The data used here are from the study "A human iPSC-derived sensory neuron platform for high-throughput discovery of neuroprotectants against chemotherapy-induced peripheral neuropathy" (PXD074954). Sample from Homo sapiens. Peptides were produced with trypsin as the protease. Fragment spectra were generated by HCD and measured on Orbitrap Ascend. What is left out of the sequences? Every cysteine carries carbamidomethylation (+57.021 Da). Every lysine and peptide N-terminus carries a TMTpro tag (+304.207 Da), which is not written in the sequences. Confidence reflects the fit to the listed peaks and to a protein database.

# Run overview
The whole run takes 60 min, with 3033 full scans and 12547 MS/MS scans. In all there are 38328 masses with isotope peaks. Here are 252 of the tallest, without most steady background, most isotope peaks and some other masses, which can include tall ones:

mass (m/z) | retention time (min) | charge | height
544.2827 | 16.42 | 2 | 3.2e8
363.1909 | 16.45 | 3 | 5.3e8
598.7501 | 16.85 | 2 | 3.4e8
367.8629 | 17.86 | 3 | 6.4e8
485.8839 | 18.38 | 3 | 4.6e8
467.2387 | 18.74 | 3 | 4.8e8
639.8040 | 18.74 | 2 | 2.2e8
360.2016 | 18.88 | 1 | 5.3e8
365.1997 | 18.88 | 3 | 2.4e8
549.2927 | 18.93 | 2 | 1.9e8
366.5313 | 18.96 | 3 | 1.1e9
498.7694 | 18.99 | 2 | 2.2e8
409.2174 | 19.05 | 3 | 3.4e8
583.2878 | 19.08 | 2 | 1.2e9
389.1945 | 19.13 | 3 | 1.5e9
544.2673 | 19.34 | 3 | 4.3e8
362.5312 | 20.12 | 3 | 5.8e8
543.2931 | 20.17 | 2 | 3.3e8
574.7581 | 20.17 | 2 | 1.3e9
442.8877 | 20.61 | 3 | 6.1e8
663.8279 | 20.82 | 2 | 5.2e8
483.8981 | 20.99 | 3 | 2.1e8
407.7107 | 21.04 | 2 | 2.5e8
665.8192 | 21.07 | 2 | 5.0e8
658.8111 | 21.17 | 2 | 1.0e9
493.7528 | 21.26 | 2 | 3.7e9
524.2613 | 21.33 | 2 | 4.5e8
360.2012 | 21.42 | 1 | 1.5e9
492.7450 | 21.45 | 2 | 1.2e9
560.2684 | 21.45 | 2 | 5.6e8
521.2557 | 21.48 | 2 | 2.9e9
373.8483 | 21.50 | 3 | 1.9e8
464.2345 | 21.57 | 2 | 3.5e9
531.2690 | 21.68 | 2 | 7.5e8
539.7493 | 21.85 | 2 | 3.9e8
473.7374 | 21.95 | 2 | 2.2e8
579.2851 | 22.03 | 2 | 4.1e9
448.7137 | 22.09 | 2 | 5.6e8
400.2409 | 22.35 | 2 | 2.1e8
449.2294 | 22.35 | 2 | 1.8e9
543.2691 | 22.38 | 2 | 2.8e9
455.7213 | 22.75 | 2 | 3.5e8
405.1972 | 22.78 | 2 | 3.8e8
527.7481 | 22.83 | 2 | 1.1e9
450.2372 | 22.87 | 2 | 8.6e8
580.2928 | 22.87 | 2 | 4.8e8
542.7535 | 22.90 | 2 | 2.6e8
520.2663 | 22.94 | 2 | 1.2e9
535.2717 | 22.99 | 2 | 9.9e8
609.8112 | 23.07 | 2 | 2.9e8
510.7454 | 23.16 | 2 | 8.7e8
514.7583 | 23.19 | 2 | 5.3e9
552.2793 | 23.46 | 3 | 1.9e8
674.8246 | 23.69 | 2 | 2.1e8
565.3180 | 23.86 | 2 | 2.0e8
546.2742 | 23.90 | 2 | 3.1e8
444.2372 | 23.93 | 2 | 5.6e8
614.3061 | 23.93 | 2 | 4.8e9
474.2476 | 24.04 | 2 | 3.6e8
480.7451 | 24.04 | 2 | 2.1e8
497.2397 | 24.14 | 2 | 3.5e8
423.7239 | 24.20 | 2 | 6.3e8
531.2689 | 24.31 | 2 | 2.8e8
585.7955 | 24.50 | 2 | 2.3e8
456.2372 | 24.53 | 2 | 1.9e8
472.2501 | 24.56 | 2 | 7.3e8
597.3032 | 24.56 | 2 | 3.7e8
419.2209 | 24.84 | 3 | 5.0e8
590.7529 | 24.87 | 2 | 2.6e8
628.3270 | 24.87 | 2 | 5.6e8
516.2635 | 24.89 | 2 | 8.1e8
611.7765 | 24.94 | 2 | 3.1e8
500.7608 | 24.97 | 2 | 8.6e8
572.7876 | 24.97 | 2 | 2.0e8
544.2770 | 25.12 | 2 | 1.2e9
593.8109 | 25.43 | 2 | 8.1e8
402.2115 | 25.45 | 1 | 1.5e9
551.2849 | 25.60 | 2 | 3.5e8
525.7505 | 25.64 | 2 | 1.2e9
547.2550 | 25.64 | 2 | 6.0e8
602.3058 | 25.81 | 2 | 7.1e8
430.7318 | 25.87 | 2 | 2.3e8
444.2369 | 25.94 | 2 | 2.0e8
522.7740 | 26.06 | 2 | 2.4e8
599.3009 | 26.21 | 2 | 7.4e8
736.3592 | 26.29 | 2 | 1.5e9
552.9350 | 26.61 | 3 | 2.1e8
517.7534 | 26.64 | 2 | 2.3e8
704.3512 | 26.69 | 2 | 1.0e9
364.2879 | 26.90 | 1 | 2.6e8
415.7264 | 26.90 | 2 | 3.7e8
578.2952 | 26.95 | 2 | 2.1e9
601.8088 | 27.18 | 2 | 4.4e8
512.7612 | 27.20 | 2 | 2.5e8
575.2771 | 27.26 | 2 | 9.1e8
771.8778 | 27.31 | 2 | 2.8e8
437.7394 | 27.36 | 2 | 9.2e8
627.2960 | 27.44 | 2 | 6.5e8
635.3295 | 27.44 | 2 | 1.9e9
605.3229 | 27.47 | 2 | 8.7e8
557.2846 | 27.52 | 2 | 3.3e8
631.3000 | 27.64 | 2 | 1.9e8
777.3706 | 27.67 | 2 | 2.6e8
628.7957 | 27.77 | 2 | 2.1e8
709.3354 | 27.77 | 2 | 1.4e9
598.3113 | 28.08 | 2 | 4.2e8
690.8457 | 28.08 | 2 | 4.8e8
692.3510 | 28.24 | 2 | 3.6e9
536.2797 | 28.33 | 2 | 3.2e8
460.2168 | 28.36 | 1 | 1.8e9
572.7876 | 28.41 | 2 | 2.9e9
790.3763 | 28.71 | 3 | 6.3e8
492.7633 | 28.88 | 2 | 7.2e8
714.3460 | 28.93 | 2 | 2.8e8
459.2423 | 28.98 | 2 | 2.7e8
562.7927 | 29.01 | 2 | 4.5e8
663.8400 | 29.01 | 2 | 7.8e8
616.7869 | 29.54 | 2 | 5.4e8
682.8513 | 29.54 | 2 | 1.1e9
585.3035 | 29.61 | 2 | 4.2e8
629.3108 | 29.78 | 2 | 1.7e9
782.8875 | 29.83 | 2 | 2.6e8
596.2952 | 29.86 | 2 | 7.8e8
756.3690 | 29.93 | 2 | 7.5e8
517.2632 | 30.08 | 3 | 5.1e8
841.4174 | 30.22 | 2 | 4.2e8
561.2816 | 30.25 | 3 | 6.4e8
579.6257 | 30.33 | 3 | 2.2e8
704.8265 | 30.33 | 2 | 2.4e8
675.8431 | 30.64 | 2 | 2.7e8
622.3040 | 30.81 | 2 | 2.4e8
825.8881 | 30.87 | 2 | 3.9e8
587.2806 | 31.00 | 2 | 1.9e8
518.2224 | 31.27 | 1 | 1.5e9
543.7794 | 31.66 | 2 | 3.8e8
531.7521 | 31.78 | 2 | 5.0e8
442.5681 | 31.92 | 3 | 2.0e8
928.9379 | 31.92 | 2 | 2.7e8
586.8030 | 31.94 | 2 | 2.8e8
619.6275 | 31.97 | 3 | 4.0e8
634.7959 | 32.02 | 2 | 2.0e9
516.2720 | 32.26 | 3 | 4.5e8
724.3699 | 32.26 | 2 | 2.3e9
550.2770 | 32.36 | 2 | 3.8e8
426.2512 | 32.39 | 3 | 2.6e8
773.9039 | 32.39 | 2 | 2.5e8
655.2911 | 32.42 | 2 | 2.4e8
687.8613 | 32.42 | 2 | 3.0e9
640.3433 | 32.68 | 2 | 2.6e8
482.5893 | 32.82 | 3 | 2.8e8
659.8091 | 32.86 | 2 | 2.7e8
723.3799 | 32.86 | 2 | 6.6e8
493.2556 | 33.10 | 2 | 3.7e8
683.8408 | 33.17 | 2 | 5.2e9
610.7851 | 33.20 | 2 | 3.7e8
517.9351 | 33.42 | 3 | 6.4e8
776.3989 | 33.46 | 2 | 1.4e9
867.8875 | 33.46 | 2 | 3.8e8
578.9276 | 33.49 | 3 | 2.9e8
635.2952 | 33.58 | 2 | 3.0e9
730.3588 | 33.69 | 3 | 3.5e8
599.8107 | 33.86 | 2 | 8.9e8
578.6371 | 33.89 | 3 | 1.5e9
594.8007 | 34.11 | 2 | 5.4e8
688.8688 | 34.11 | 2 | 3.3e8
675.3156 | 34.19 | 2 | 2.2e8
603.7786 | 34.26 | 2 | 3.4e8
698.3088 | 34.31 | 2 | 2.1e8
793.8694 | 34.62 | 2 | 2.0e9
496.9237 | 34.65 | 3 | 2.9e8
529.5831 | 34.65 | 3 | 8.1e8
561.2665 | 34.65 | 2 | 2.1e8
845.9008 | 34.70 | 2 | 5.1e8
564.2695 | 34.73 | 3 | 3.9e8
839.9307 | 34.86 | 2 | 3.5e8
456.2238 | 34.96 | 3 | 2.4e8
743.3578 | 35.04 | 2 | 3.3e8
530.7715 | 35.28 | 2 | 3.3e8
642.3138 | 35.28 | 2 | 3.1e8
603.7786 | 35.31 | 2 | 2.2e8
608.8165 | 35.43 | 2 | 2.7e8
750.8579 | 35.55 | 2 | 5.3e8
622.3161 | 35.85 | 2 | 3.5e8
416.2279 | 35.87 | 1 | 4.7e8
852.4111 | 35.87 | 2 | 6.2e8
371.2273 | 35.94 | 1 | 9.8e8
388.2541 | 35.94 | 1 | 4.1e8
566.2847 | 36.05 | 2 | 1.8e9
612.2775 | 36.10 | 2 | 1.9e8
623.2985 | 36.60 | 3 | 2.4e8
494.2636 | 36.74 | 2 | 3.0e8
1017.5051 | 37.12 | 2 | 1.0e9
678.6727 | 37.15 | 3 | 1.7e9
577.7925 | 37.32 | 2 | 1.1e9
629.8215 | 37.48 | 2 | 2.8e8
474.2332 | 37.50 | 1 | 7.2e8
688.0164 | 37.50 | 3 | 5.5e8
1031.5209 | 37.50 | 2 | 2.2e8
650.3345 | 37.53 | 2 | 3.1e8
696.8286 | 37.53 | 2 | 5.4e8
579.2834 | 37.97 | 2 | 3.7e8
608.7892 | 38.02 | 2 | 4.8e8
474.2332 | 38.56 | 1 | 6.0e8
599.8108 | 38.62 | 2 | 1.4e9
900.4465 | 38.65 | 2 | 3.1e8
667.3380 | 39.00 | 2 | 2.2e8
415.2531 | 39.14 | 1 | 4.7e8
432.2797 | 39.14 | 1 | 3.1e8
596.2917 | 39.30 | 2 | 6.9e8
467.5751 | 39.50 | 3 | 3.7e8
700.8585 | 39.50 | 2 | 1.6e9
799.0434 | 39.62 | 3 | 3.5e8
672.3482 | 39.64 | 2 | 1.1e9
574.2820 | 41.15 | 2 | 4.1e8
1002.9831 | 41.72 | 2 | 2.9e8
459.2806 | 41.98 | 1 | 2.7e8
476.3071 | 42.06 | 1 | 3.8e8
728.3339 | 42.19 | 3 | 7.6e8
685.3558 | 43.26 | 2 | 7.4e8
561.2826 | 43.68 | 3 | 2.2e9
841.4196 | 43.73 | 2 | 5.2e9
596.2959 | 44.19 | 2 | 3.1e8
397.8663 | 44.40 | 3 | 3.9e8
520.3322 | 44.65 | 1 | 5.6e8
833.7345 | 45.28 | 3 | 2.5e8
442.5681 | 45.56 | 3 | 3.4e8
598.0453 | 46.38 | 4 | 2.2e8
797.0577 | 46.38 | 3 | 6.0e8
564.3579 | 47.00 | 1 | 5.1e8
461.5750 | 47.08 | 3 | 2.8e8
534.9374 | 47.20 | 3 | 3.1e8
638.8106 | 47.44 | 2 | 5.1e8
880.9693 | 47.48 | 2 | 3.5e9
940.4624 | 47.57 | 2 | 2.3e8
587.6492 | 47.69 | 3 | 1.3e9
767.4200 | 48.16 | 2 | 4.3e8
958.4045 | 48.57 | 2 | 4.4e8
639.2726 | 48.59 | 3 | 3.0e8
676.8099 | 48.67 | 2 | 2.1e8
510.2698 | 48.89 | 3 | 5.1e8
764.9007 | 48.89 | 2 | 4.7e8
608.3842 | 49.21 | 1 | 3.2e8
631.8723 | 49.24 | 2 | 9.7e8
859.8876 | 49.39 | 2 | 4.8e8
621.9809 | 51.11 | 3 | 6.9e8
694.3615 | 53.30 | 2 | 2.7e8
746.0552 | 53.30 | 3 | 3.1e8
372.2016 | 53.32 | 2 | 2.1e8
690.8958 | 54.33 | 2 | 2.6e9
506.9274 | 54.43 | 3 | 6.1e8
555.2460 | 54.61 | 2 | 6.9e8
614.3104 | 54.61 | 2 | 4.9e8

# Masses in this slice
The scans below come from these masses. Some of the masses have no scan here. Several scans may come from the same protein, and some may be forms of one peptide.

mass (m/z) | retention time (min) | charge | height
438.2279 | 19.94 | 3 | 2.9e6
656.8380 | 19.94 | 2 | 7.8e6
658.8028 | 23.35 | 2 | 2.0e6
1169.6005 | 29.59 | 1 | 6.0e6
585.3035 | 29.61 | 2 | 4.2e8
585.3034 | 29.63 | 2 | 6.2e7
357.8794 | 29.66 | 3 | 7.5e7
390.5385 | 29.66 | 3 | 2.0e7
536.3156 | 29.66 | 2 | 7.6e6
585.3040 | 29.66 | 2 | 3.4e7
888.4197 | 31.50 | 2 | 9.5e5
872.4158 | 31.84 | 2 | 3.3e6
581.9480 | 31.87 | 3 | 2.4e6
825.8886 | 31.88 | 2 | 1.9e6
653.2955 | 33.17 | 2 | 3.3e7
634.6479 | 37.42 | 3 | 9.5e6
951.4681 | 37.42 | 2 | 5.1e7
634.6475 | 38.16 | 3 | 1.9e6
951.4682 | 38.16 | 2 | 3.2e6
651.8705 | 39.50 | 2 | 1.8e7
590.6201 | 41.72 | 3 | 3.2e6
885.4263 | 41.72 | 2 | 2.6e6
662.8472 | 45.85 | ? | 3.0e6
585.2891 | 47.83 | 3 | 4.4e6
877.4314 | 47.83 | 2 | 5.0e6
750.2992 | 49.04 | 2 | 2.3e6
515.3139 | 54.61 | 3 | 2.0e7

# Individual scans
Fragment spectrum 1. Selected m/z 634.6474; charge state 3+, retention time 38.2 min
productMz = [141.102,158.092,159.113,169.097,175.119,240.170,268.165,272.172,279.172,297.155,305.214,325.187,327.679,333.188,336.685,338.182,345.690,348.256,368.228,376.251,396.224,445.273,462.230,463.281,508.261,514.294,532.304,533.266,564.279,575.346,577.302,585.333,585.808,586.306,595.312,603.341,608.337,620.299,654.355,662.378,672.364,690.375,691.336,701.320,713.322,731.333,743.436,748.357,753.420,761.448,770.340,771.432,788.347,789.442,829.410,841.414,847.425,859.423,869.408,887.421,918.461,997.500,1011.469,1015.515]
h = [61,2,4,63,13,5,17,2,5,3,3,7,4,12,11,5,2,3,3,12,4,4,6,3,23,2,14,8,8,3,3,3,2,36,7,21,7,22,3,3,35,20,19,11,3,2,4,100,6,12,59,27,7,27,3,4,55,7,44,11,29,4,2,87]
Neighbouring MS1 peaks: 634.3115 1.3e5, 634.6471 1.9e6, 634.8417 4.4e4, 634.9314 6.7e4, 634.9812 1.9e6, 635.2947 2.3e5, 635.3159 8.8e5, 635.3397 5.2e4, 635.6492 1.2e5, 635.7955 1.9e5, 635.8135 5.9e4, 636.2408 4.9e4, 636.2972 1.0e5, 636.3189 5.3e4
Best match: ASS(+79.97)ASVPAVGASAEGTR
Estimated probability: 90%
Not ruled out: AS(+79.97)SASVPAVGASAEGTR 10%
These differ only in where the modification sits.
From: Pantothenate kinase 2, mitochondrial (PANK2, Q9BZ23)
Peak assignments (first sequence): 175.12 -> y1; 333.19 -> y3; 462.23 -> y4; 533.27 -> y5; 620.30 -> y6; 691.34 -> y7; 748.36 -> y8; 847.43 -> y9; 918.46 -> y10; 1015.52 -> y11; 508.26 -> y11++; 376.25 -> b1; 463.28 -> b2; 701.32 -> b4; 788.35 -> b5; 887.42 -> b6; 158.09 -> y1-NH3; 731.33 -> y8-NH3; 829.41 -> y9-H2O; 997.50 -> y11-H2O; 445.27 -> b2-H2O; 532.30 -> b3-H3PO4; 603.34 -> b4-H3PO4; 690.38 -> b5-H3PO4; 770.34 -> b5-H2O; 789.44 -> b6-H3PO4; 869.41 -> b6-H2O; 348.26 -> a1; 859.42 -> a6; 141.10 -> internal PA-CO; 169.10 -> internal PA; 268.17 -> internal VPA; 325.19 -> internal PAVG; 396.22 -> internal PAVGA; 305.21 -> whole tag

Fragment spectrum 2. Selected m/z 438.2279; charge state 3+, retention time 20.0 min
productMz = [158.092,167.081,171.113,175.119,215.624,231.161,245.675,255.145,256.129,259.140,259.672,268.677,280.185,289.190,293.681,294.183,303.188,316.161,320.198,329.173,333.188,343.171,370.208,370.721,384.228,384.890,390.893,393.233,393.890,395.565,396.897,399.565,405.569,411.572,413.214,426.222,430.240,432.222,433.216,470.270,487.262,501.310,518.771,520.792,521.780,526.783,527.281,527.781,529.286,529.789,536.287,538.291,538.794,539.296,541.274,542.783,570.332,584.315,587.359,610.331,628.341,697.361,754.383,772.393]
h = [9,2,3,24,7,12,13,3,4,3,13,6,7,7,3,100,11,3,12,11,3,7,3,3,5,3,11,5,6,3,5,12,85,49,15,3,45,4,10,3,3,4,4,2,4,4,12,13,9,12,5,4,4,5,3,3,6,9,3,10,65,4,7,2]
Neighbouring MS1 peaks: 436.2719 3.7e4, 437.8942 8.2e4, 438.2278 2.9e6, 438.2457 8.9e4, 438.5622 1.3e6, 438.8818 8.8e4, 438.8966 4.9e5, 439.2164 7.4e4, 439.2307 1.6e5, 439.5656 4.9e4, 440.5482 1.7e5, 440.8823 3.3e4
Best match: RGS(+79.97)PTPGTR
Estimated probability: 99%
From: Inositol-trisphosphate 3-kinase B (ITPKB, P27987)
Peak assignments: 175.12 -> y1; 333.19 -> y3; 430.24 -> y4; 215.62 -> y4++; 628.34 -> y6; 231.16 -> b1++; 259.67 -> b2++; 343.17 -> b3++; 158.09 -> y1-NH3; 259.14 -> y2-NH3; 316.16 -> y3-NH3; 413.21 -> y4-NH3; 610.33 -> y6-H2O; 697.36 -> y7-H3PO4; 754.38 -> y8-H3PO4; 501.31 -> b2-NH3; 587.36 -> b3-H3PO4; 294.18 -> b3-H3PO4++; 393.23 -> b5-H3PO4++; 433.22 -> b5-H2O++; 470.27 -> b7-H3PO4++; 520.79 -> b8-H3PO4++; 405.57 -> parent-H3PO4+++; 432.22 -> parent-H2O+++; 256.13 -> internal TPG

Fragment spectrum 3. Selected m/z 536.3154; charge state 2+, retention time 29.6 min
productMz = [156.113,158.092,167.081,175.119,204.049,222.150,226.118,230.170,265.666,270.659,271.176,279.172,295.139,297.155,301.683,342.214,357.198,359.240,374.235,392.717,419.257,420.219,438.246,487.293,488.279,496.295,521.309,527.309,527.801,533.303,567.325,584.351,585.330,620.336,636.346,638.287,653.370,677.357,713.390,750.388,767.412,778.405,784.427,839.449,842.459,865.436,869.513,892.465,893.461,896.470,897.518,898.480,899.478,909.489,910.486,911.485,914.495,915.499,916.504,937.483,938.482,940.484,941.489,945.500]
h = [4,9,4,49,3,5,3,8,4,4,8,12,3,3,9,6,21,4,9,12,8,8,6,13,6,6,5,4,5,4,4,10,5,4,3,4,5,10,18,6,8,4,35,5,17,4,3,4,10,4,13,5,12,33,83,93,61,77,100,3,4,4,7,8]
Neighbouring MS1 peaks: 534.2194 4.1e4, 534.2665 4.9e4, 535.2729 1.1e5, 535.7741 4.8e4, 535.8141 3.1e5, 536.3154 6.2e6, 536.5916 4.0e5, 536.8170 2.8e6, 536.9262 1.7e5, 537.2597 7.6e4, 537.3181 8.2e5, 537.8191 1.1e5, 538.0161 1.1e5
Best match: NS(-18.01)PQALR
Estimated probability: 90%
From: Serine/threonine-protein kinase TAO1 (TAOK1, Q7L7X3)
Peak assignments: 175.12 -> y1; 359.24 -> y3; 487.29 -> y4; 584.35 -> y5; 653.37 -> y6; 419.26 -> b1; 488.28 -> b2; 585.33 -> b3; 713.39 -> b4; 784.43 -> b5; 897.52 -> b6; 158.09 -> y1-NH3; 271.18 -> y2-NH3; 342.21 -> y3-NH3; 636.35 -> y6-NH3; 567.33 -> b3-H2O; 869.51 -> a6; 527.31 -> parent-H2O++; 527.80 -> parent-NH3++; 295.14 -> internal S(-18.01)PQ; 297.16 -> internal PQA

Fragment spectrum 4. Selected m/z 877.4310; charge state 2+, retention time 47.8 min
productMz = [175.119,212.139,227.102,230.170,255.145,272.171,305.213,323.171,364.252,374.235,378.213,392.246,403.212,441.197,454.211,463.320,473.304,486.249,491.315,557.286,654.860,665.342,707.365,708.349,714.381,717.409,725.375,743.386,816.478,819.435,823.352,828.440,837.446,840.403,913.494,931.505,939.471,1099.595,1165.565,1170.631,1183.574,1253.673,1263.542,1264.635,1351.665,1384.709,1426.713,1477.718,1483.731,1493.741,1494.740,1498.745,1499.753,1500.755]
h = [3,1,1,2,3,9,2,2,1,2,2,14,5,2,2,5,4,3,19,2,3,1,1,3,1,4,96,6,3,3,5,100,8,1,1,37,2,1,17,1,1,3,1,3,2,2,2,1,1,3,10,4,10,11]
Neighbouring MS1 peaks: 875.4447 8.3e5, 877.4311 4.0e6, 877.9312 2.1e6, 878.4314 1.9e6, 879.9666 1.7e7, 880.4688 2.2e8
Best match: SVPEVDPAAT(+79.97)MPR
Estimated probability: 99%
From: TOM1-like protein 2 (TOM1L2, Q6ZVM7)
Peak assignments: 175.12 -> y1; 272.17 -> y2; 403.21 -> y3; 823.35 -> y7; 1263.54 -> y11; 392.25 -> b1; 491.32 -> b2; 717.41 -> b4; 816.48 -> b5; 931.51 -> b6; 1099.60 -> b8; 1170.63 -> b9; 255.15 -> y2-NH3; 486.25 -> y4-H3PO4; 557.29 -> y5-H3PO4; 725.38 -> y7-H3PO4; 840.40 -> y8-H3PO4; 939.47 -> y9-H3PO4; 1165.57 -> y11-H3PO4; 1264.64 -> y12-H3PO4; 473.30 -> b2-H2O; 913.49 -> b6-H2O; 1253.67 -> b10-H3PO4; 1384.71 -> b11-H3PO4; 364.25 -> a1; 463.32 -> a2; 828.44 -> parent-H3PO4++; 227.10 -> internal PE; 441.20 -> internal PEVD; 305.21 -> whole tag

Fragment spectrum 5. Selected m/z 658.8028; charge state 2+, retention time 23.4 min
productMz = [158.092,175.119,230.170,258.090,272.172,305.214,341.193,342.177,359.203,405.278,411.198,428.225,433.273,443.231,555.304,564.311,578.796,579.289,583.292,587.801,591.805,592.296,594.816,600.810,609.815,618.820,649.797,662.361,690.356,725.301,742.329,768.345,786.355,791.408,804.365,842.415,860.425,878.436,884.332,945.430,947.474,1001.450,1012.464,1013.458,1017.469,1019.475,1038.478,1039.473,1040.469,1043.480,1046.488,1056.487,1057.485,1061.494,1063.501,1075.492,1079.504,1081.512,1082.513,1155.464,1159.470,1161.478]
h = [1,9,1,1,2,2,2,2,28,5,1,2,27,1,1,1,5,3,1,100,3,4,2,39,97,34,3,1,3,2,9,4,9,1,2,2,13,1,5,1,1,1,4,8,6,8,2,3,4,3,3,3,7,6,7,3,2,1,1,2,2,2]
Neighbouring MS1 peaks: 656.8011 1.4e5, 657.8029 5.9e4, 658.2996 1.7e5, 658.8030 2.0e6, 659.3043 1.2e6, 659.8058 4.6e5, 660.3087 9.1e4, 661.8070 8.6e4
Best match: QPCTS(+79.97)PSR
Estimated probability: 98%
From: Coiled-coil domain-containing protein 157 (CCDC157, Q569K6)
Peak assignments: 175.12 -> y1; 359.20 -> y3; 884.33 -> y7; 433.27 -> b1; 690.36 -> b3; 791.41 -> b4; 158.09 -> y1-NH3; 341.19 -> y3-H2O; 342.18 -> y3-NH3; 428.23 -> y4-H3PO4; 786.36 -> y7-H3PO4; 860.43 -> b5-H3PO4; 405.28 -> a1; 662.36 -> a3; 609.82 -> parent-H3PO4++; 649.80 -> parent-H2O++; 258.09 -> internal PC; 305.21 -> whole tag

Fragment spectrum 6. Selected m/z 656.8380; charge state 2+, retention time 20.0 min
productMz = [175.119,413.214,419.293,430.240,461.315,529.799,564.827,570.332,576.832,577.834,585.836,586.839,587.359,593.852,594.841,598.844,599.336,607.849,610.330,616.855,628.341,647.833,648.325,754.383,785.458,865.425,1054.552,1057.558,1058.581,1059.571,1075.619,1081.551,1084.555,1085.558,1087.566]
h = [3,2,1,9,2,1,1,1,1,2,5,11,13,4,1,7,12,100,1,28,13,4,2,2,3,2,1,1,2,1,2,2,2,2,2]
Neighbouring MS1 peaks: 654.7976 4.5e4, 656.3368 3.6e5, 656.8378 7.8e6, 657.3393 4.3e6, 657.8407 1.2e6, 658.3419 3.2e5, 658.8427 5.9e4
Same neutral mass as scan 2, at another charge and at about the same time. The peaks in common include scan 2's y1, y4 and y6.
Best match: RGS(+79.97)PTPGTR
Estimated probability: 99%
From: Inositol-trisphosphate 3-kinase B (ITPKB, P27987)
Peak assignments: 175.12 -> y1; 430.24 -> y4; 628.34 -> y6; 461.32 -> b1; 413.21 -> y4-NH3; 610.33 -> y6-H2O; 754.38 -> y8-H3PO4; 587.36 -> b3-H3PO4; 785.46 -> b5-H3PO4; 865.43 -> b5-H2O; 607.85 -> parent-H3PO4++; 647.83 -> parent-H2O++; 648.33 -> parent-NH3++

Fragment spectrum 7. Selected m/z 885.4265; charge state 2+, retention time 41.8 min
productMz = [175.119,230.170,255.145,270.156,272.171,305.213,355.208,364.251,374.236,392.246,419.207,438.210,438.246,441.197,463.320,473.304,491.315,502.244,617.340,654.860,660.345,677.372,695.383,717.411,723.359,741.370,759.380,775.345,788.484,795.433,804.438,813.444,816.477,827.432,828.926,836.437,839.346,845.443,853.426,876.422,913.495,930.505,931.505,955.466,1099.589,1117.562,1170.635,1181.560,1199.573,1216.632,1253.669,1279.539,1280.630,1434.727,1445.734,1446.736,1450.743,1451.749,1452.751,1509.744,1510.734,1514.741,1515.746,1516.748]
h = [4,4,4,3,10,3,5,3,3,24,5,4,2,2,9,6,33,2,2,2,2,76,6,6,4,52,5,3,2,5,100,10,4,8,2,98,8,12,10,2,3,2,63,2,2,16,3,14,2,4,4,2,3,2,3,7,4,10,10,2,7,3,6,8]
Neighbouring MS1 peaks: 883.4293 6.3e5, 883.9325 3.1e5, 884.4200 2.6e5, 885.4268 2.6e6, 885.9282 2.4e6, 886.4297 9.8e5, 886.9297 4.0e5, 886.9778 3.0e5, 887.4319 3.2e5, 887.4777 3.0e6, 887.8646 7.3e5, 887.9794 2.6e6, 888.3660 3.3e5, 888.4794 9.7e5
Relative to scan 4, the neutral mass is about 15.99 Da heavier. The peaks in common include scan 4's b2, b4, b5, b6, b8, b9, y1 and y2. Shifted by that mass: that scan's y3 to 419.21, y7 to 839.35, y11 to 1279.54.
Best match: SVPEVDPAAT(+79.97)M(+15.99)PR
Estimated probability: 99%
From: TOM1-like protein 2 (TOM1L2, Q6ZVM7)
Peak assignments: 175.12 -> y1; 272.17 -> y2; 419.21 -> y3; 839.35 -> y7; 1279.54 -> y11; 392.25 -> b1; 491.32 -> b2; 717.41 -> b4; 816.48 -> b5; 931.51 -> b6; 1099.59 -> b8; 1170.64 -> b9; 255.15 -> y2-NH3; 355.21 -> y3-CH4SO; 502.24 -> y4-H3PO4; 741.37 -> y7-H3PO4; 775.35 -> y7-CH4SO; 955.47 -> y9-H3PO4; 1181.56 -> y11-H3PO4; 1280.63 -> y12-H3PO4; 473.30 -> b2-H2O; 913.50 -> b6-H2O; 1253.67 -> b10-H3PO4; 364.25 -> a1; 463.32 -> a2; 788.48 -> a5; 836.44 -> parent-H3PO4++; 853.43 -> parent-CH4SO++; 876.42 -> parent-H2O++; 441.20 -> internal PEVD; 305.21 -> whole tag

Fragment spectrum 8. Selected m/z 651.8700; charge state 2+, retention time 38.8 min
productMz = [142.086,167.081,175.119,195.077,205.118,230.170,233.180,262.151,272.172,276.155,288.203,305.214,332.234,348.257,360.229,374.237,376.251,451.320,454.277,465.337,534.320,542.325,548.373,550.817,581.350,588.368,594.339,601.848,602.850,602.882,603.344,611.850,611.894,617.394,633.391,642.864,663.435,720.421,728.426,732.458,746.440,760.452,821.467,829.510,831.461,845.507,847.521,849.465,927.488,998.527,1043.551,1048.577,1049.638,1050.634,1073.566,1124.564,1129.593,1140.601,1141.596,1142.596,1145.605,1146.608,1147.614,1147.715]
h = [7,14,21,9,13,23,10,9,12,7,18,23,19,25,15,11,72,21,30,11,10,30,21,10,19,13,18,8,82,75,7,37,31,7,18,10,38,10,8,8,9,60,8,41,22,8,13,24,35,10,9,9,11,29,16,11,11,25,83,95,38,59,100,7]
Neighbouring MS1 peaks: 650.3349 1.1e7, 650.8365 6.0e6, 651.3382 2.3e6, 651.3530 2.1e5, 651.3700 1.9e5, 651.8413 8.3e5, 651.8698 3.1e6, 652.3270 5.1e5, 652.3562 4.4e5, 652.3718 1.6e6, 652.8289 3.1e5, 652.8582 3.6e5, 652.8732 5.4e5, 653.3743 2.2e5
Best match: ASAVSELS(-18.01)PR
Estimated probability: 90%
From: Thyroid hormone receptor-associated protein 3 (THRAP3, Q9Y2W1)
Peak assignments: 175.12 -> y1; 272.17 -> y2; 454.28 -> y4; 927.49 -> y9; 376.25 -> b1; 534.32 -> b3; 633.39 -> b4; 720.42 -> b5; 849.47 -> b6; 348.26 -> a1; 821.47 -> a6; 642.86 -> parent-H2O++; 305.21 -> whole tag

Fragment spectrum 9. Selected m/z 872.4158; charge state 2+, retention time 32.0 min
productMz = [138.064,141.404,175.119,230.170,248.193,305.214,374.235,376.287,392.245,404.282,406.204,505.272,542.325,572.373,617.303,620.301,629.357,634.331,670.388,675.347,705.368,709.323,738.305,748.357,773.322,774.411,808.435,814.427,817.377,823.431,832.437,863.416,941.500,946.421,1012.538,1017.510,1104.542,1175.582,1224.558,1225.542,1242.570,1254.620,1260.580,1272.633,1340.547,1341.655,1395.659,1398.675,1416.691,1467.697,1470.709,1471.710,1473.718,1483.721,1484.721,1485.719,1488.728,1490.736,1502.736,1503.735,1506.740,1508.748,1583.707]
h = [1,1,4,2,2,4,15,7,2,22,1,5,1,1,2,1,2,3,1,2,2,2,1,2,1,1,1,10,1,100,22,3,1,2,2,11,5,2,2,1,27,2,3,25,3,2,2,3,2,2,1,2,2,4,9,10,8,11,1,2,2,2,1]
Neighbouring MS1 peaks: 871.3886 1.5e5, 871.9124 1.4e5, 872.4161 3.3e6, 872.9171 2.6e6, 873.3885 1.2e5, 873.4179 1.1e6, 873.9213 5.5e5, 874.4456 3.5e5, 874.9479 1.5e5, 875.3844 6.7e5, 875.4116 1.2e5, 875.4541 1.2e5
Best match: VPAQES(+79.97)QDVSGSR
Estimated probability: 99%
From: Cyclin-dependent kinase inhibitor 1B (CDKN1B, P46527)
Peak assignments: 175.12 -> y1; 406.20 -> y4; 505.27 -> y5; 620.30 -> y6; 748.36 -> y7; 1340.55 -> y12; 404.28 -> b1; 572.37 -> b3; 817.38 -> y8-H3PO4; 946.42 -> y9-H3PO4; 1242.57 -> y12-H3PO4; 376.29 -> a1; 823.43 -> parent-H3PO4++; 863.42 -> parent-H2O++; 305.21 -> whole tag
Apparently also in the isolation window: S(+79.97)PASPSQAPYAQR (2+, m/z 872.42): 634.33 -> y5; 705.37 -> y6; 1017.51 -> y9; 1104.54 -> y10; 1175.58 -> y11; 1272.63 -> y12

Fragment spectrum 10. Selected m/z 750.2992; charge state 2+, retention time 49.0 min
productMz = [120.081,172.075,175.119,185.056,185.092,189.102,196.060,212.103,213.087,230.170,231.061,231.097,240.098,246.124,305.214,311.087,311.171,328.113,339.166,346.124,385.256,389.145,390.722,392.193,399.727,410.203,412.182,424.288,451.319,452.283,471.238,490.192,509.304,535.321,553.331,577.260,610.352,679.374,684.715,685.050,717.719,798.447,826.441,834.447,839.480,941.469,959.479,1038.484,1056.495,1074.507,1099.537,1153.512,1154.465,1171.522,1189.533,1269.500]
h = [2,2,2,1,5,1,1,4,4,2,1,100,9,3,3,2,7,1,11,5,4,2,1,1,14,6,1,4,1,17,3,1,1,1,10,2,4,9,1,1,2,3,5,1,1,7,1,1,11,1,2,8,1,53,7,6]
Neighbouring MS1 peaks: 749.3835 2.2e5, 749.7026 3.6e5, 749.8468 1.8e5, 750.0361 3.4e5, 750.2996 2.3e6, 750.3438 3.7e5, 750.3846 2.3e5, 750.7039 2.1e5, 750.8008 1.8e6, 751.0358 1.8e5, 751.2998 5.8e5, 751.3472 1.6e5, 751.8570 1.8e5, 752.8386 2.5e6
Best match: FTGS(+79.97)FDDDPD
Estimated probability: 99%
From: Protein transport protein Sec16A (SEC16A, O15027)
Peak assignments: 231.10 -> y2; 346.12 -> y3; 452.28 -> b1; 553.33 -> b2; 610.35 -> b3; 1154.47 -> b7; 1269.50 -> b8; 213.09 -> y2-H2O; 328.11 -> y3-H2O; 535.32 -> b2-H2O; 679.37 -> b4-H3PO4; 826.44 -> b5-H3PO4; 941.47 -> b6-H3PO4; 1056.50 -> b7-H3PO4; 1171.52 -> b8-H3PO4; 424.29 -> a1; 231.06 -> internal DD; 120.08 -> imm(F); 305.21 -> whole tag

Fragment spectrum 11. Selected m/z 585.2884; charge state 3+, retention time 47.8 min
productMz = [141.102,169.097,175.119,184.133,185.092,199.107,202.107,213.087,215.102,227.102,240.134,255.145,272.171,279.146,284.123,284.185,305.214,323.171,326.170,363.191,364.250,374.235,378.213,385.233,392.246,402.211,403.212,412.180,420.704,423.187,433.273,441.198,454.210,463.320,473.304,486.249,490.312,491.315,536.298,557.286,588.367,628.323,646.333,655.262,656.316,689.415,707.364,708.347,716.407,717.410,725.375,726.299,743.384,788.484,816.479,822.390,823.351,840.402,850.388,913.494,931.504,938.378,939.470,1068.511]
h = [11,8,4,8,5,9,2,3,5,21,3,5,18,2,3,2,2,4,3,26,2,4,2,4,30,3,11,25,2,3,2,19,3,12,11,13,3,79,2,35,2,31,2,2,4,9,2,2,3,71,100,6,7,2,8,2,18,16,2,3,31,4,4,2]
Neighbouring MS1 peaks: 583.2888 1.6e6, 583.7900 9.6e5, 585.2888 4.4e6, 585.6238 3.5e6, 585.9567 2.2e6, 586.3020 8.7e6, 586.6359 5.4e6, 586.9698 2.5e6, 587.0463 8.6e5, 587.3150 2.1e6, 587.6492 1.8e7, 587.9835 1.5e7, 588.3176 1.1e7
The same neutral mass as scan 4, at another charge and at about the same time. The peaks in common include scan 4's b2, b4, b5, b6, y1, y2, y3 and y7.
Best match: SVPEVDPAAT(+79.97)MPR
Estimated probability: 99%
From: TOM1-like protein 2 (TOM1L2, Q6ZVM7)
Peak assignments: 175.12 -> y1; 272.17 -> y2; 403.21 -> y3; 202.11 -> y3++; 655.26 -> y5; 726.30 -> y6; 823.35 -> y7; 412.18 -> y7++; 938.38 -> y8; 392.25 -> b1; 491.32 -> b2; 588.37 -> b3; 717.41 -> b4; 816.48 -> b5; 931.50 -> b6; 255.15 -> y2-NH3; 486.25 -> y4-H3PO4; 557.29 -> y5-H3PO4; 279.15 -> y5-H3PO4++; 628.32 -> y6-H3PO4; 725.38 -> y7-H3PO4; 363.19 -> y7-H3PO4++; 840.40 -> y8-H3PO4; 420.70 -> y8-H3PO4++; 939.47 -> y9-H3PO4; 1068.51 -> y10-H3PO4; 473.30 -> b2-H2O; 913.49 -> b6-H2O; 364.25 -> a1; 463.32 -> a2; 689.42 -> a4; 788.48 -> a5; 141.10 -> internal PA-CO; 169.10 -> internal PA; 185.09 -> internal DP-CO; 199.11 -> internal PE-CO; 213.09 -> internal DP; 215.10 -> internal VD; 227.10 -> internal PE; 240.13 -> internal PAA; 284.12 -> internal DPA; 326.17 -> internal VPE; 441.20 -> internal PEVD; 305.21 -> whole tag

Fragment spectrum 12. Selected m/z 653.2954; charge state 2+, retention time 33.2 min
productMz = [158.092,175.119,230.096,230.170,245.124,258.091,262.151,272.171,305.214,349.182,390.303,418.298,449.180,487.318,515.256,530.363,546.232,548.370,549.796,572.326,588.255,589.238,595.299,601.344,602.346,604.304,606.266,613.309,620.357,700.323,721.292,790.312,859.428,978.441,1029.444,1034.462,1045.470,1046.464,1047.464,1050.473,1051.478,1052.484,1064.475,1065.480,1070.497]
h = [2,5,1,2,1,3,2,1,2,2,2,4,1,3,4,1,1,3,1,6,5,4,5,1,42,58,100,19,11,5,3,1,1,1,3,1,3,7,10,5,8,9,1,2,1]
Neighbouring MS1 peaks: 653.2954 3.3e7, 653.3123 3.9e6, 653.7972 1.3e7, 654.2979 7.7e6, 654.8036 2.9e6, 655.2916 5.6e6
Best match: LS(+79.97)DPCSSR
Estimated probability: 99%
From: NK-tumor recognition protein (NKTR, P30414)
Peak assignments: 175.12 -> y1; 262.15 -> y2; 349.18 -> y3; 606.27 -> y5; 721.29 -> y6; 418.30 -> b1; 700.32 -> b3; 158.09 -> y1-NH3; 245.12 -> y2-NH3; 588.26 -> y5-H2O; 589.24 -> y5-NH3; 790.31 -> y7-H3PO4; 487.32 -> b2-H3PO4; 602.35 -> b3-H3PO4; 859.43 -> b5-H3PO4; 390.30 -> a1; 604.30 -> parent-H3PO4++; 230.10 -> internal PC-CO; 258.09 -> internal PC; 305.21 -> whole tag

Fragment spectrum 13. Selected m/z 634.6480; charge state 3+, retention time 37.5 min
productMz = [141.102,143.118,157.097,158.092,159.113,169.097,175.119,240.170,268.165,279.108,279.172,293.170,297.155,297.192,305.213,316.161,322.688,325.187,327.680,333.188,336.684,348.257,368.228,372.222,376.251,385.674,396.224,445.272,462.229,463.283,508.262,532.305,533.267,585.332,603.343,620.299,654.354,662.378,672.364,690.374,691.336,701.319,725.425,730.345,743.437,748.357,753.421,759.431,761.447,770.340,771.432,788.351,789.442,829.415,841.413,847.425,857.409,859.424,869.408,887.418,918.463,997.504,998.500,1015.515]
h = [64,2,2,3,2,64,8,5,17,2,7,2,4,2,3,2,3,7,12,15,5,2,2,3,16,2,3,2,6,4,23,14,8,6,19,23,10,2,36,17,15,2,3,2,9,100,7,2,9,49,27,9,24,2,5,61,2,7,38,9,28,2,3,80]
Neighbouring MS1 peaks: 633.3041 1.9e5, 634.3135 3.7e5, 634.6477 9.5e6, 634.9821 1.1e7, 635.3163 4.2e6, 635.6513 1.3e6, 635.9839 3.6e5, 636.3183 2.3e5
Same precursor as scan 1. Recurring here: scan 1's y5, y6, y7, y8, y9, y10, y11 and y11++.
Best match: ASS(+79.97)ASVPAVGASAEGTR
Estimated probability: 95%
From: Pantothenate kinase 2, mitochondrial (PANK2, Q9BZ23)
Peak assignments: 175.12 -> y1; 333.19 -> y3; 462.23 -> y4; 533.27 -> y5; 620.30 -> y6; 691.34 -> y7; 748.36 -> y8; 847.43 -> y9; 918.46 -> y10; 1015.52 -> y11; 508.26 -> y11++; 376.25 -> b1; 463.28 -> b2; 701.32 -> b4; 788.35 -> b5; 887.42 -> b6; 158.09 -> y1-NH3; 316.16 -> y3-NH3; 730.35 -> y8-H2O; 829.42 -> y9-H2O; 997.50 -> y11-H2O; 445.27 -> b2-H2O; 532.31 -> b3-H3PO4; 603.34 -> b4-H3PO4; 690.37 -> b5-H3PO4; 770.34 -> b5-H2O; 789.44 -> b6-H3PO4; 869.41 -> b6-H2O; 348.26 -> a1; 859.42 -> a6; 141.10 -> internal PA-CO; 157.10 -> internal VG; 169.10 -> internal PA; 268.17 -> internal VPA; 325.19 -> internal PAVG; 396.22 -> internal PAVGA; 305.21 -> whole tag

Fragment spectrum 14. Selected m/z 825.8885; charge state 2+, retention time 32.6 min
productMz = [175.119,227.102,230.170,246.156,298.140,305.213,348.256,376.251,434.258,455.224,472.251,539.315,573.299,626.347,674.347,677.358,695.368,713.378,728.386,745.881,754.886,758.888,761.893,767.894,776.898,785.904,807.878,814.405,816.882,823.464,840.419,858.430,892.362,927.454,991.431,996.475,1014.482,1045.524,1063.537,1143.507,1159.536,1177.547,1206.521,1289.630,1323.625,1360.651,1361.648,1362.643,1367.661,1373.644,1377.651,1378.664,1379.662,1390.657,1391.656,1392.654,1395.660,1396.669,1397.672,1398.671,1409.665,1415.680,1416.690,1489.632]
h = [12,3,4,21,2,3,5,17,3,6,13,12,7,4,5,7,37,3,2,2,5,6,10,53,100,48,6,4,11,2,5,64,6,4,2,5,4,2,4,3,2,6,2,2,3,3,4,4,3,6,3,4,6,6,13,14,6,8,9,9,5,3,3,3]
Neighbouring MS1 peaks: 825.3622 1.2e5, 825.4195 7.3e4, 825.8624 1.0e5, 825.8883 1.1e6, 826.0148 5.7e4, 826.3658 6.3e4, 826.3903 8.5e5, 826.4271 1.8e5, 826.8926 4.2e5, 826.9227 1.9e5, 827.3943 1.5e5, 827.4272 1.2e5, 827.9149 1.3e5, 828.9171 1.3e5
Best match: AYSS(+79.97)PSTTPEAR
Estimated probability: 95%
From: Protein Smaug homolog 1 (SAMD4A, Q9UPU9)
Peak assignments: 175.12 -> y1; 246.16 -> y2; 472.25 -> y4; 573.30 -> y5; 674.35 -> y6; 858.43 -> y8; 376.25 -> b1; 539.32 -> b2; 626.35 -> b3; 455.22 -> y4-NH3; 840.42 -> y8-H2O; 927.45 -> y9-H3PO4; 1014.48 -> y10-H3PO4; 1177.55 -> y11-H3PO4; 695.37 -> b4-H3PO4; 348.26 -> a1; 776.90 -> parent-H3PO4++; 816.88 -> parent-H2O++; 227.10 -> internal PE; 298.14 -> internal PEA; 305.21 -> whole tag

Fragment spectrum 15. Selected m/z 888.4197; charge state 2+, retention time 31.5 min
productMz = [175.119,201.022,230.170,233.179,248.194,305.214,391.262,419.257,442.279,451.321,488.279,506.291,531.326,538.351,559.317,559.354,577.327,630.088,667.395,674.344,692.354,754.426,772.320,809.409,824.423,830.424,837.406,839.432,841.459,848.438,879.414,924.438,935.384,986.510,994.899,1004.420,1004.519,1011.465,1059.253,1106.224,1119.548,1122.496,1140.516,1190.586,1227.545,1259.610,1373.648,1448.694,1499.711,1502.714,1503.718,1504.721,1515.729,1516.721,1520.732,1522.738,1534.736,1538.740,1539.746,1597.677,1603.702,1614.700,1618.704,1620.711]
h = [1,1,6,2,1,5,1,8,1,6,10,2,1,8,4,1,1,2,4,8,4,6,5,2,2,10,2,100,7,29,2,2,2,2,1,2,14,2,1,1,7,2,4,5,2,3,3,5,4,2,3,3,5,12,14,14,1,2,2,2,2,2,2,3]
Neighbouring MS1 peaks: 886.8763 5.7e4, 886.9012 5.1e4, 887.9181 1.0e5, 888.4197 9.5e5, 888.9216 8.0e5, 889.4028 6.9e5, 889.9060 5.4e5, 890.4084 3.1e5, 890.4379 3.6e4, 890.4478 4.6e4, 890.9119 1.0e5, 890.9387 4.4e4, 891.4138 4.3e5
Best match: NS(+79.97)ADYSSESK
Estimated probability: 99%
From: Transducin-like enhancer protein 4 (TLE4, Q04727)
Peak assignments: 451.32 -> y1; 538.35 -> y2; 667.40 -> y3; 754.43 -> y4; 841.46 -> y5; 1004.52 -> y6; 1119.55 -> y7; 1190.59 -> y8; 419.26 -> b1; 772.32 -> b4; 935.38 -> b5; 986.51 -> y6-H2O; 1259.61 -> y9-H3PO4; 488.28 -> b2-H3PO4; 559.32 -> b3-H3PO4; 674.34 -> b4-H3PO4; 837.41 -> b5-H3PO4; 924.44 -> b6-H3PO4; 1011.47 -> b7-H3PO4; 1140.52 -> b8-H3PO4; 1227.55 -> b9-H3PO4; 391.26 -> a1; 839.43 -> parent-H3PO4++; 879.41 -> parent-H2O++; 305.21 -> whole tag

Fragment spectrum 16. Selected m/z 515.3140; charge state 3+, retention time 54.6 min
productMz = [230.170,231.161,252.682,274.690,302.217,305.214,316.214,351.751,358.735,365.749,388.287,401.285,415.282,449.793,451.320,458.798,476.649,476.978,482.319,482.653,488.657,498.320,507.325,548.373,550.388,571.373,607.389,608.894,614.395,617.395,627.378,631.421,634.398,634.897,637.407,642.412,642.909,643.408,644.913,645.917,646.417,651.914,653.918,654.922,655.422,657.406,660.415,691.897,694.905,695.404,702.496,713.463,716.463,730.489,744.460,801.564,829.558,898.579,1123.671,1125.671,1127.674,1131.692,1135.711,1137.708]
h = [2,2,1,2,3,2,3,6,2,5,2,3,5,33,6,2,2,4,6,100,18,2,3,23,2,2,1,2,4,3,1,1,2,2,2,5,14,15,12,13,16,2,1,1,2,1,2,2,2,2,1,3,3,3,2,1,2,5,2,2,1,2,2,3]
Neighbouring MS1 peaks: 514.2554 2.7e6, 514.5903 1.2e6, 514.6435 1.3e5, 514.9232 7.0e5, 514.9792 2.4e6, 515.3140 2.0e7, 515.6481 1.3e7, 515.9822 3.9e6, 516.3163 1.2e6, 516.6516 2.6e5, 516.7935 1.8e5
Best match: RAVVVS(+79.97)PK
Estimated probability: 99%
From: Cyclin-K (CCNK, O75909)
Peak assignments: 451.32 -> y1; 548.37 -> y2; 274.69 -> y2++; 231.16 -> b1++; 631.42 -> b3; 316.21 -> b3++; 730.49 -> b4; 365.75 -> b4++; 829.56 -> b5; 415.28 -> b5++; 617.40 -> y3-H3PO4; 716.46 -> y4-H3PO4; 358.74 -> y4-H3PO4++; 614.40 -> b3-NH3; 713.46 -> b4-NH3; 898.58 -> b6-H3PO4; 449.79 -> b6-H3PO4++; 498.32 -> b7-H3PO4++; 702.50 -> a4; 801.56 -> a5; 482.65 -> parent-H3PO4+++; 305.21 -> whole tag

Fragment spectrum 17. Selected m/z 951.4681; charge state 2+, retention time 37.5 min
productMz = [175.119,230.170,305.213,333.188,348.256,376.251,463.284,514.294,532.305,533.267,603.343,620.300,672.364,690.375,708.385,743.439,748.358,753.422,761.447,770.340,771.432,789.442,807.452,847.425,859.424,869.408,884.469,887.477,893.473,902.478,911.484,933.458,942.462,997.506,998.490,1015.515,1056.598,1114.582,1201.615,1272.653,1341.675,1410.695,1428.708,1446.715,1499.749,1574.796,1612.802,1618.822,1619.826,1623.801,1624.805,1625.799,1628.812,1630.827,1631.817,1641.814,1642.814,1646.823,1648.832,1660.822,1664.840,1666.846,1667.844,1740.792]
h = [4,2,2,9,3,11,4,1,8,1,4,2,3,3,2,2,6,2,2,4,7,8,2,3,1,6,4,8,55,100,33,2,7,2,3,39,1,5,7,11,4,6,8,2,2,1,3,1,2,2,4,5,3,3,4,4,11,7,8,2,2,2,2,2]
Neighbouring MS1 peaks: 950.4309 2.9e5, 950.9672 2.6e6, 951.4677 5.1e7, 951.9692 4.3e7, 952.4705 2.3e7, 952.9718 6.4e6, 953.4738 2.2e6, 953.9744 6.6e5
The same neutral mass as scan 13, at another charge and at about the same time. Recurring here: scan 13's b2, y1, y3, y5, y6, y8, y9 and y11.
Best match: ASS(+79.97)ASVPAVGASAEGTR
Estimated probability: 99%
From: Pantothenate kinase 2, mitochondrial (PANK2, Q9BZ23)
Peak assignments: 175.12 -> y1; 333.19 -> y3; 533.27 -> y5; 620.30 -> y6; 748.36 -> y8; 847.43 -> y9; 1015.52 -> y11; 1114.58 -> y12; 1201.62 -> y13; 1272.65 -> y14; 376.25 -> b1; 463.28 -> b2; 997.51 -> y11-H2O; 998.49 -> y11-NH3; 1341.68 -> y15-H3PO4; 1428.71 -> y16-H3PO4; 532.31 -> b3-H3PO4; 603.34 -> b4-H3PO4; 690.38 -> b5-H3PO4; 770.34 -> b5-H2O; 789.44 -> b6-H3PO4; 869.41 -> b6-H2O; 1056.60 -> b9-H3PO4; 348.26 -> a1; 902.48 -> parent-H3PO4++; 942.46 -> parent-H2O++; 305.21 -> whole tag

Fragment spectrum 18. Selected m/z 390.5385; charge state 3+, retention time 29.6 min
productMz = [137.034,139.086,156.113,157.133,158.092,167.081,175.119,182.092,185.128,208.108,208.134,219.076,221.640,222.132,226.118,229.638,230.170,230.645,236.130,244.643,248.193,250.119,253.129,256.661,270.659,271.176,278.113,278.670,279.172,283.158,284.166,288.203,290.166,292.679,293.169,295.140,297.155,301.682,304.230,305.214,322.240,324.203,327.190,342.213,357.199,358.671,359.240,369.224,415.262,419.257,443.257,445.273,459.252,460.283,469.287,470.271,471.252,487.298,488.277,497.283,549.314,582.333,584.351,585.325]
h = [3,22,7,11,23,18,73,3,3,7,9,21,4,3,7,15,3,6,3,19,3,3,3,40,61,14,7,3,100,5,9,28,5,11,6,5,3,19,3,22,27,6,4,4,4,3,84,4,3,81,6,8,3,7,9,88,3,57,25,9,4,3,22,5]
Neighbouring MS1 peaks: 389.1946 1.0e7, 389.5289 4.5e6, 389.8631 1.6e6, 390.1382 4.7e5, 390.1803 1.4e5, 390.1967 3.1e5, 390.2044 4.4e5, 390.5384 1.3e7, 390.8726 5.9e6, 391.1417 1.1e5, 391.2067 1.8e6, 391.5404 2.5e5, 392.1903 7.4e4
Compared with scan 3, the neutral mass is about 97.98 Da heavier. Recurring here: scan 3's b1, y1, y3, y4 and y5.
Best match: NS(+79.97)PQALR
Estimated probability: 99%
From: Serine/threonine-protein kinase TAO1 (TAOK1, Q7L7X3)
Peak assignments: 175.12 -> y1; 288.20 -> y2; 359.24 -> y3; 487.30 -> y4; 584.35 -> y5; 292.68 -> y5++; 419.26 -> b1; 158.09 -> y1-NH3; 271.18 -> y2-NH3; 342.21 -> y3-NH3; 469.29 -> y4-H2O; 470.27 -> y4-NH3; 284.17 -> y5-NH3++; 327.19 -> y6-H3PO4++; 488.28 -> b2-H3PO4; 585.33 -> b3-H3PO4; 157.13 -> internal AL-CO; 185.13 -> internal AL; 226.12 -> internal PQ; 297.16 -> internal PQA; 305.21 -> whole tag

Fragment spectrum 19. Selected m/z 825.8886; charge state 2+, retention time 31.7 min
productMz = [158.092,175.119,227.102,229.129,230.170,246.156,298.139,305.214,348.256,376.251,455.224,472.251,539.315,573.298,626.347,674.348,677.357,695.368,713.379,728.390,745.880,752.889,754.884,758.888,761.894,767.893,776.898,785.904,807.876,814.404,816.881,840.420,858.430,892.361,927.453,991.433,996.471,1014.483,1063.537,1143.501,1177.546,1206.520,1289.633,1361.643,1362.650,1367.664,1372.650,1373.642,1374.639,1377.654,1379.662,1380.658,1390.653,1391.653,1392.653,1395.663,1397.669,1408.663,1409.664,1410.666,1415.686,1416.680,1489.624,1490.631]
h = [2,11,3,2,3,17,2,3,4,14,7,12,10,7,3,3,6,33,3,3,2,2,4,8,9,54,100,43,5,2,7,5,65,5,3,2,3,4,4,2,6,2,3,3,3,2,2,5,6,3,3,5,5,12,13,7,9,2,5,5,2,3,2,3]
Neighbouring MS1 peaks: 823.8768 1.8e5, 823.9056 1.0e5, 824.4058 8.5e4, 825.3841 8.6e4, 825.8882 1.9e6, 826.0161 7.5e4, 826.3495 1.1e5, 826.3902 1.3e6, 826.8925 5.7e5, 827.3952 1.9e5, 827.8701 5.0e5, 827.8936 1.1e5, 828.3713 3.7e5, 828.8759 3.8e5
Same precursor as scan 14. Recurring here: scan 14's b2, b3, y1, y2, y4, y5, y6 and y8.
Best match: AYSS(+79.97)PSTTPEAR
Estimated probability: 95%
From: Protein Smaug homolog 1 (SAMD4A, Q9UPU9)
Peak assignments: 175.12 -> y1; 246.16 -> y2; 472.25 -> y4; 573.30 -> y5; 674.35 -> y6; 858.43 -> y8; 376.25 -> b1; 539.32 -> b2; 626.35 -> b3; 158.09 -> y1-NH3; 229.13 -> y2-NH3; 455.22 -> y4-NH3; 840.42 -> y8-H2O; 927.45 -> y9-H3PO4; 1014.48 -> y10-H3PO4; 1177.55 -> y11-H3PO4; 695.37 -> b4-H3PO4; 348.26 -> a1; 776.90 -> parent-H3PO4++; 816.88 -> parent-H2O++; 227.10 -> internal PE; 298.14 -> internal PEA; 305.21 -> whole tag

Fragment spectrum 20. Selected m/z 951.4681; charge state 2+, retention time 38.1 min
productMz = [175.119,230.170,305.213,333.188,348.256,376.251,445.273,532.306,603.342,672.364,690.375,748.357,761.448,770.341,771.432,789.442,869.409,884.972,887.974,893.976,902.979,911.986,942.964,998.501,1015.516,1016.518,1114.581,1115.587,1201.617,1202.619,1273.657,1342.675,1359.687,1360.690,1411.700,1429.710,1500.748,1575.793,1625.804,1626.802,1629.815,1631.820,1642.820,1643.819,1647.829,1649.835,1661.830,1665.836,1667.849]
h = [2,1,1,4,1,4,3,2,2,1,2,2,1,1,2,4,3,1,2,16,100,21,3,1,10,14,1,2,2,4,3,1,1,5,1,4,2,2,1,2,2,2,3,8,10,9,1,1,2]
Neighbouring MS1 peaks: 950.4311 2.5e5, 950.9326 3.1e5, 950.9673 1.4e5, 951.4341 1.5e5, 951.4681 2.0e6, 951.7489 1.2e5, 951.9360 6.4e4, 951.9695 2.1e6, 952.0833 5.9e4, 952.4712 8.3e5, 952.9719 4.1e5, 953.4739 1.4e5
Same precursor as scan 17. A modification may sit on another residue here, which would move the fragments between the two sites. Recurring here: scan 17's b1, y1, y3, y8, y11, y12 and y13.
Best match: AS(+79.97)SASVPAVGASAEGTR
Estimated probability: 95%
From: Pantothenate kinase 2, mitochondrial (PANK2, Q9BZ23)
Peak assignments: 175.12 -> y1; 333.19 -> y3; 748.36 -> y8; 1015.52 -> y11; 1114.58 -> y12; 1201.62 -> y13; 1359.69 -> y15; 376.25 -> b1; 445.27 -> b2-H3PO4; 532.31 -> b3-H3PO4; 603.34 -> b4-H3PO4; 690.38 -> b5-H3PO4; 770.34 -> b5-H2O; 789.44 -> b6-H3PO4; 869.41 -> b6-H2O; 348.26 -> a1; 305.21 -> whole tag

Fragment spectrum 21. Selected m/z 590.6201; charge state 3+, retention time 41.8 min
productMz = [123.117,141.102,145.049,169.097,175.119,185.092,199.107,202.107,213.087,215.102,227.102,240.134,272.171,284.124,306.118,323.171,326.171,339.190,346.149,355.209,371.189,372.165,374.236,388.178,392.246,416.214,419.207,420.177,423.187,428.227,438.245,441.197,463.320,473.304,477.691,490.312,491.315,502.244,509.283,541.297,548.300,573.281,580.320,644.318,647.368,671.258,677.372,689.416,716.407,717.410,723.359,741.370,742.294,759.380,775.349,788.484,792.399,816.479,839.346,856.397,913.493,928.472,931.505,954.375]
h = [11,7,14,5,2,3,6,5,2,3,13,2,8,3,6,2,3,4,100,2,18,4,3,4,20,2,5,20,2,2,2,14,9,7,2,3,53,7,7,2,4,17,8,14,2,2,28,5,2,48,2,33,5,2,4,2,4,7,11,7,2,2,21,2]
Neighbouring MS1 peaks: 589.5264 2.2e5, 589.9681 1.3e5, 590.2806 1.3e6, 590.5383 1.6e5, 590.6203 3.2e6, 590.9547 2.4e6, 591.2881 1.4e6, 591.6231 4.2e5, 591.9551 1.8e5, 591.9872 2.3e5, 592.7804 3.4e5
Same neutral mass as scan 7, in a different charge state and at about the same time. Shared peaks include scan 7's b2, b4, b5, b6, y1, y2, y3 and y7.
Best match: SVPEVDPAAT(+79.97)M(+15.99)PR
Estimated probability: 99%
From: TOM1-like protein 2 (TOM1L2, Q6ZVM7)
Peak assignments: 175.12 -> y1; 272.17 -> y2; 419.21 -> y3; 671.26 -> y5; 742.29 -> y6; 839.35 -> y7; 420.18 -> y7++; 954.38 -> y8; 477.69 -> y8++; 392.25 -> b1; 491.32 -> b2; 717.41 -> b4; 816.48 -> b5; 931.51 -> b6; 355.21 -> y3-CH4SO; 502.24 -> y4-H3PO4; 573.28 -> y5-H3PO4; 644.32 -> y6-H3PO4; 741.37 -> y7-H3PO4; 775.35 -> y7-CH4SO; 371.19 -> y7-H3PO4++; 388.18 -> y7-CH4SO++; 856.40 -> y8-H3PO4; 473.30 -> b2-H2O; 913.49 -> b6-H2O; 463.32 -> a2; 689.42 -> a4; 788.48 -> a5; 141.10 -> internal PA-CO; 169.10 -> internal PA; 185.09 -> internal DP-CO; 199.11 -> internal PE-CO; 213.09 -> internal DP; 215.10 -> internal VD; 227.10 -> internal PE; 240.13 -> internal PAA; 284.12 -> internal DPA; 326.17 -> internal VPE; 441.20 -> internal PEVD

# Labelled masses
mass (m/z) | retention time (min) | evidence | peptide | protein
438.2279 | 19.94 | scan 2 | RGS(+79.97)PTPGTR | ITPKB
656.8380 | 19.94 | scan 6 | RGS(+79.97)PTPGTR | ITPKB
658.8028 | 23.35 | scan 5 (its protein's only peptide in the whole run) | QPCTS(+79.97)PSR | CCDC157 (rests on one peptide)
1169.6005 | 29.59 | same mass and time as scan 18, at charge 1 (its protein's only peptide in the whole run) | NS(+79.97)PQALR | TAOK1 (rests on one peptide)
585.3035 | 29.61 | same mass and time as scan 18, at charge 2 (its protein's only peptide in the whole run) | NS(+79.97)PQALR | TAOK1 (rests on one peptide)
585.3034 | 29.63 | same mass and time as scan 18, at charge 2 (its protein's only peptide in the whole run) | NS(+79.97)PQALR | TAOK1 (rests on one peptide)
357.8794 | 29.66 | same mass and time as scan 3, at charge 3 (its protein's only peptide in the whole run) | NS(-18.01)PQALR | TAOK1 (rests on one peptide)
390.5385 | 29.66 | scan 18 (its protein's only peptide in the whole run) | NS(+79.97)PQALR | TAOK1 (rests on one peptide)
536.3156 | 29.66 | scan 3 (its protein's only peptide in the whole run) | NS(-18.01)PQALR | TAOK1 (rests on one peptide)
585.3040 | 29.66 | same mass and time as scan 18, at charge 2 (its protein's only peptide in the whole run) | NS(+79.97)PQALR | TAOK1 (rests on one peptide)
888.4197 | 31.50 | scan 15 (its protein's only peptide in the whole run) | NS(+79.97)ADYSSESK | TLE4 (rests on one peptide)
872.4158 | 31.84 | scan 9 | VPAQES(+79.97)QDVSGSR | CDKN1B
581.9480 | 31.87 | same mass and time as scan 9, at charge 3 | VPAQES(+79.97)QDVSGSR | CDKN1B
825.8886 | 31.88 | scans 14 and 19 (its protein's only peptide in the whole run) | AYSS(+79.97)PSTTPEAR | SAMD4A (rests on one peptide)
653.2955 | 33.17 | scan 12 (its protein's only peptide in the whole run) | LS(+79.97)DPCSSR | NKTR (rests on one peptide)
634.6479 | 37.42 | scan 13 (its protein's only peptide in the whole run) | ASS(+79.97)ASVPAVGASAEGTR | PANK2 (rests on one peptide)
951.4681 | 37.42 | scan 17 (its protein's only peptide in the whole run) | ASS(+79.97)ASVPAVGASAEGTR | PANK2 (rests on one peptide)
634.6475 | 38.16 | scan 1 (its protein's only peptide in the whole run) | ASS(+79.97)ASVPAVGASAEGTR (site uncertain) | PANK2 (rests on one peptide)
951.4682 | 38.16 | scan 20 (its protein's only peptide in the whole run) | AS(+79.97)SASVPAVGASAEGTR | PANK2 (rests on one peptide)
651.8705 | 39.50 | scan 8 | ASAVSELS(-18.01)PR | THRAP3
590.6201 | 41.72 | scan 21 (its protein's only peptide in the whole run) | SVPEVDPAAT(+79.97)M(+15.99)PR | TOM1L2 (rests on one peptide)
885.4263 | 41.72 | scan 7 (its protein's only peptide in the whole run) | SVPEVDPAAT(+79.97)M(+15.99)PR | TOM1L2 (rests on one peptide)
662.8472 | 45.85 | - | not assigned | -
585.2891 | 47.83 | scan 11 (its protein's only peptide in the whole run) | SVPEVDPAAT(+79.97)MPR | TOM1L2 (rests on one peptide)
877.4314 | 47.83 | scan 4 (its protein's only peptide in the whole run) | SVPEVDPAAT(+79.97)MPR | TOM1L2 (rests on one peptide)
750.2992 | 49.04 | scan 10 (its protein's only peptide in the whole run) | FTGS(+79.97)FDDDPD | SEC16A (rests on one peptide)
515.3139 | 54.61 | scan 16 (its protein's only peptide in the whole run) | RAVVVS(+79.97)PK | CCNK (rests on one peptide)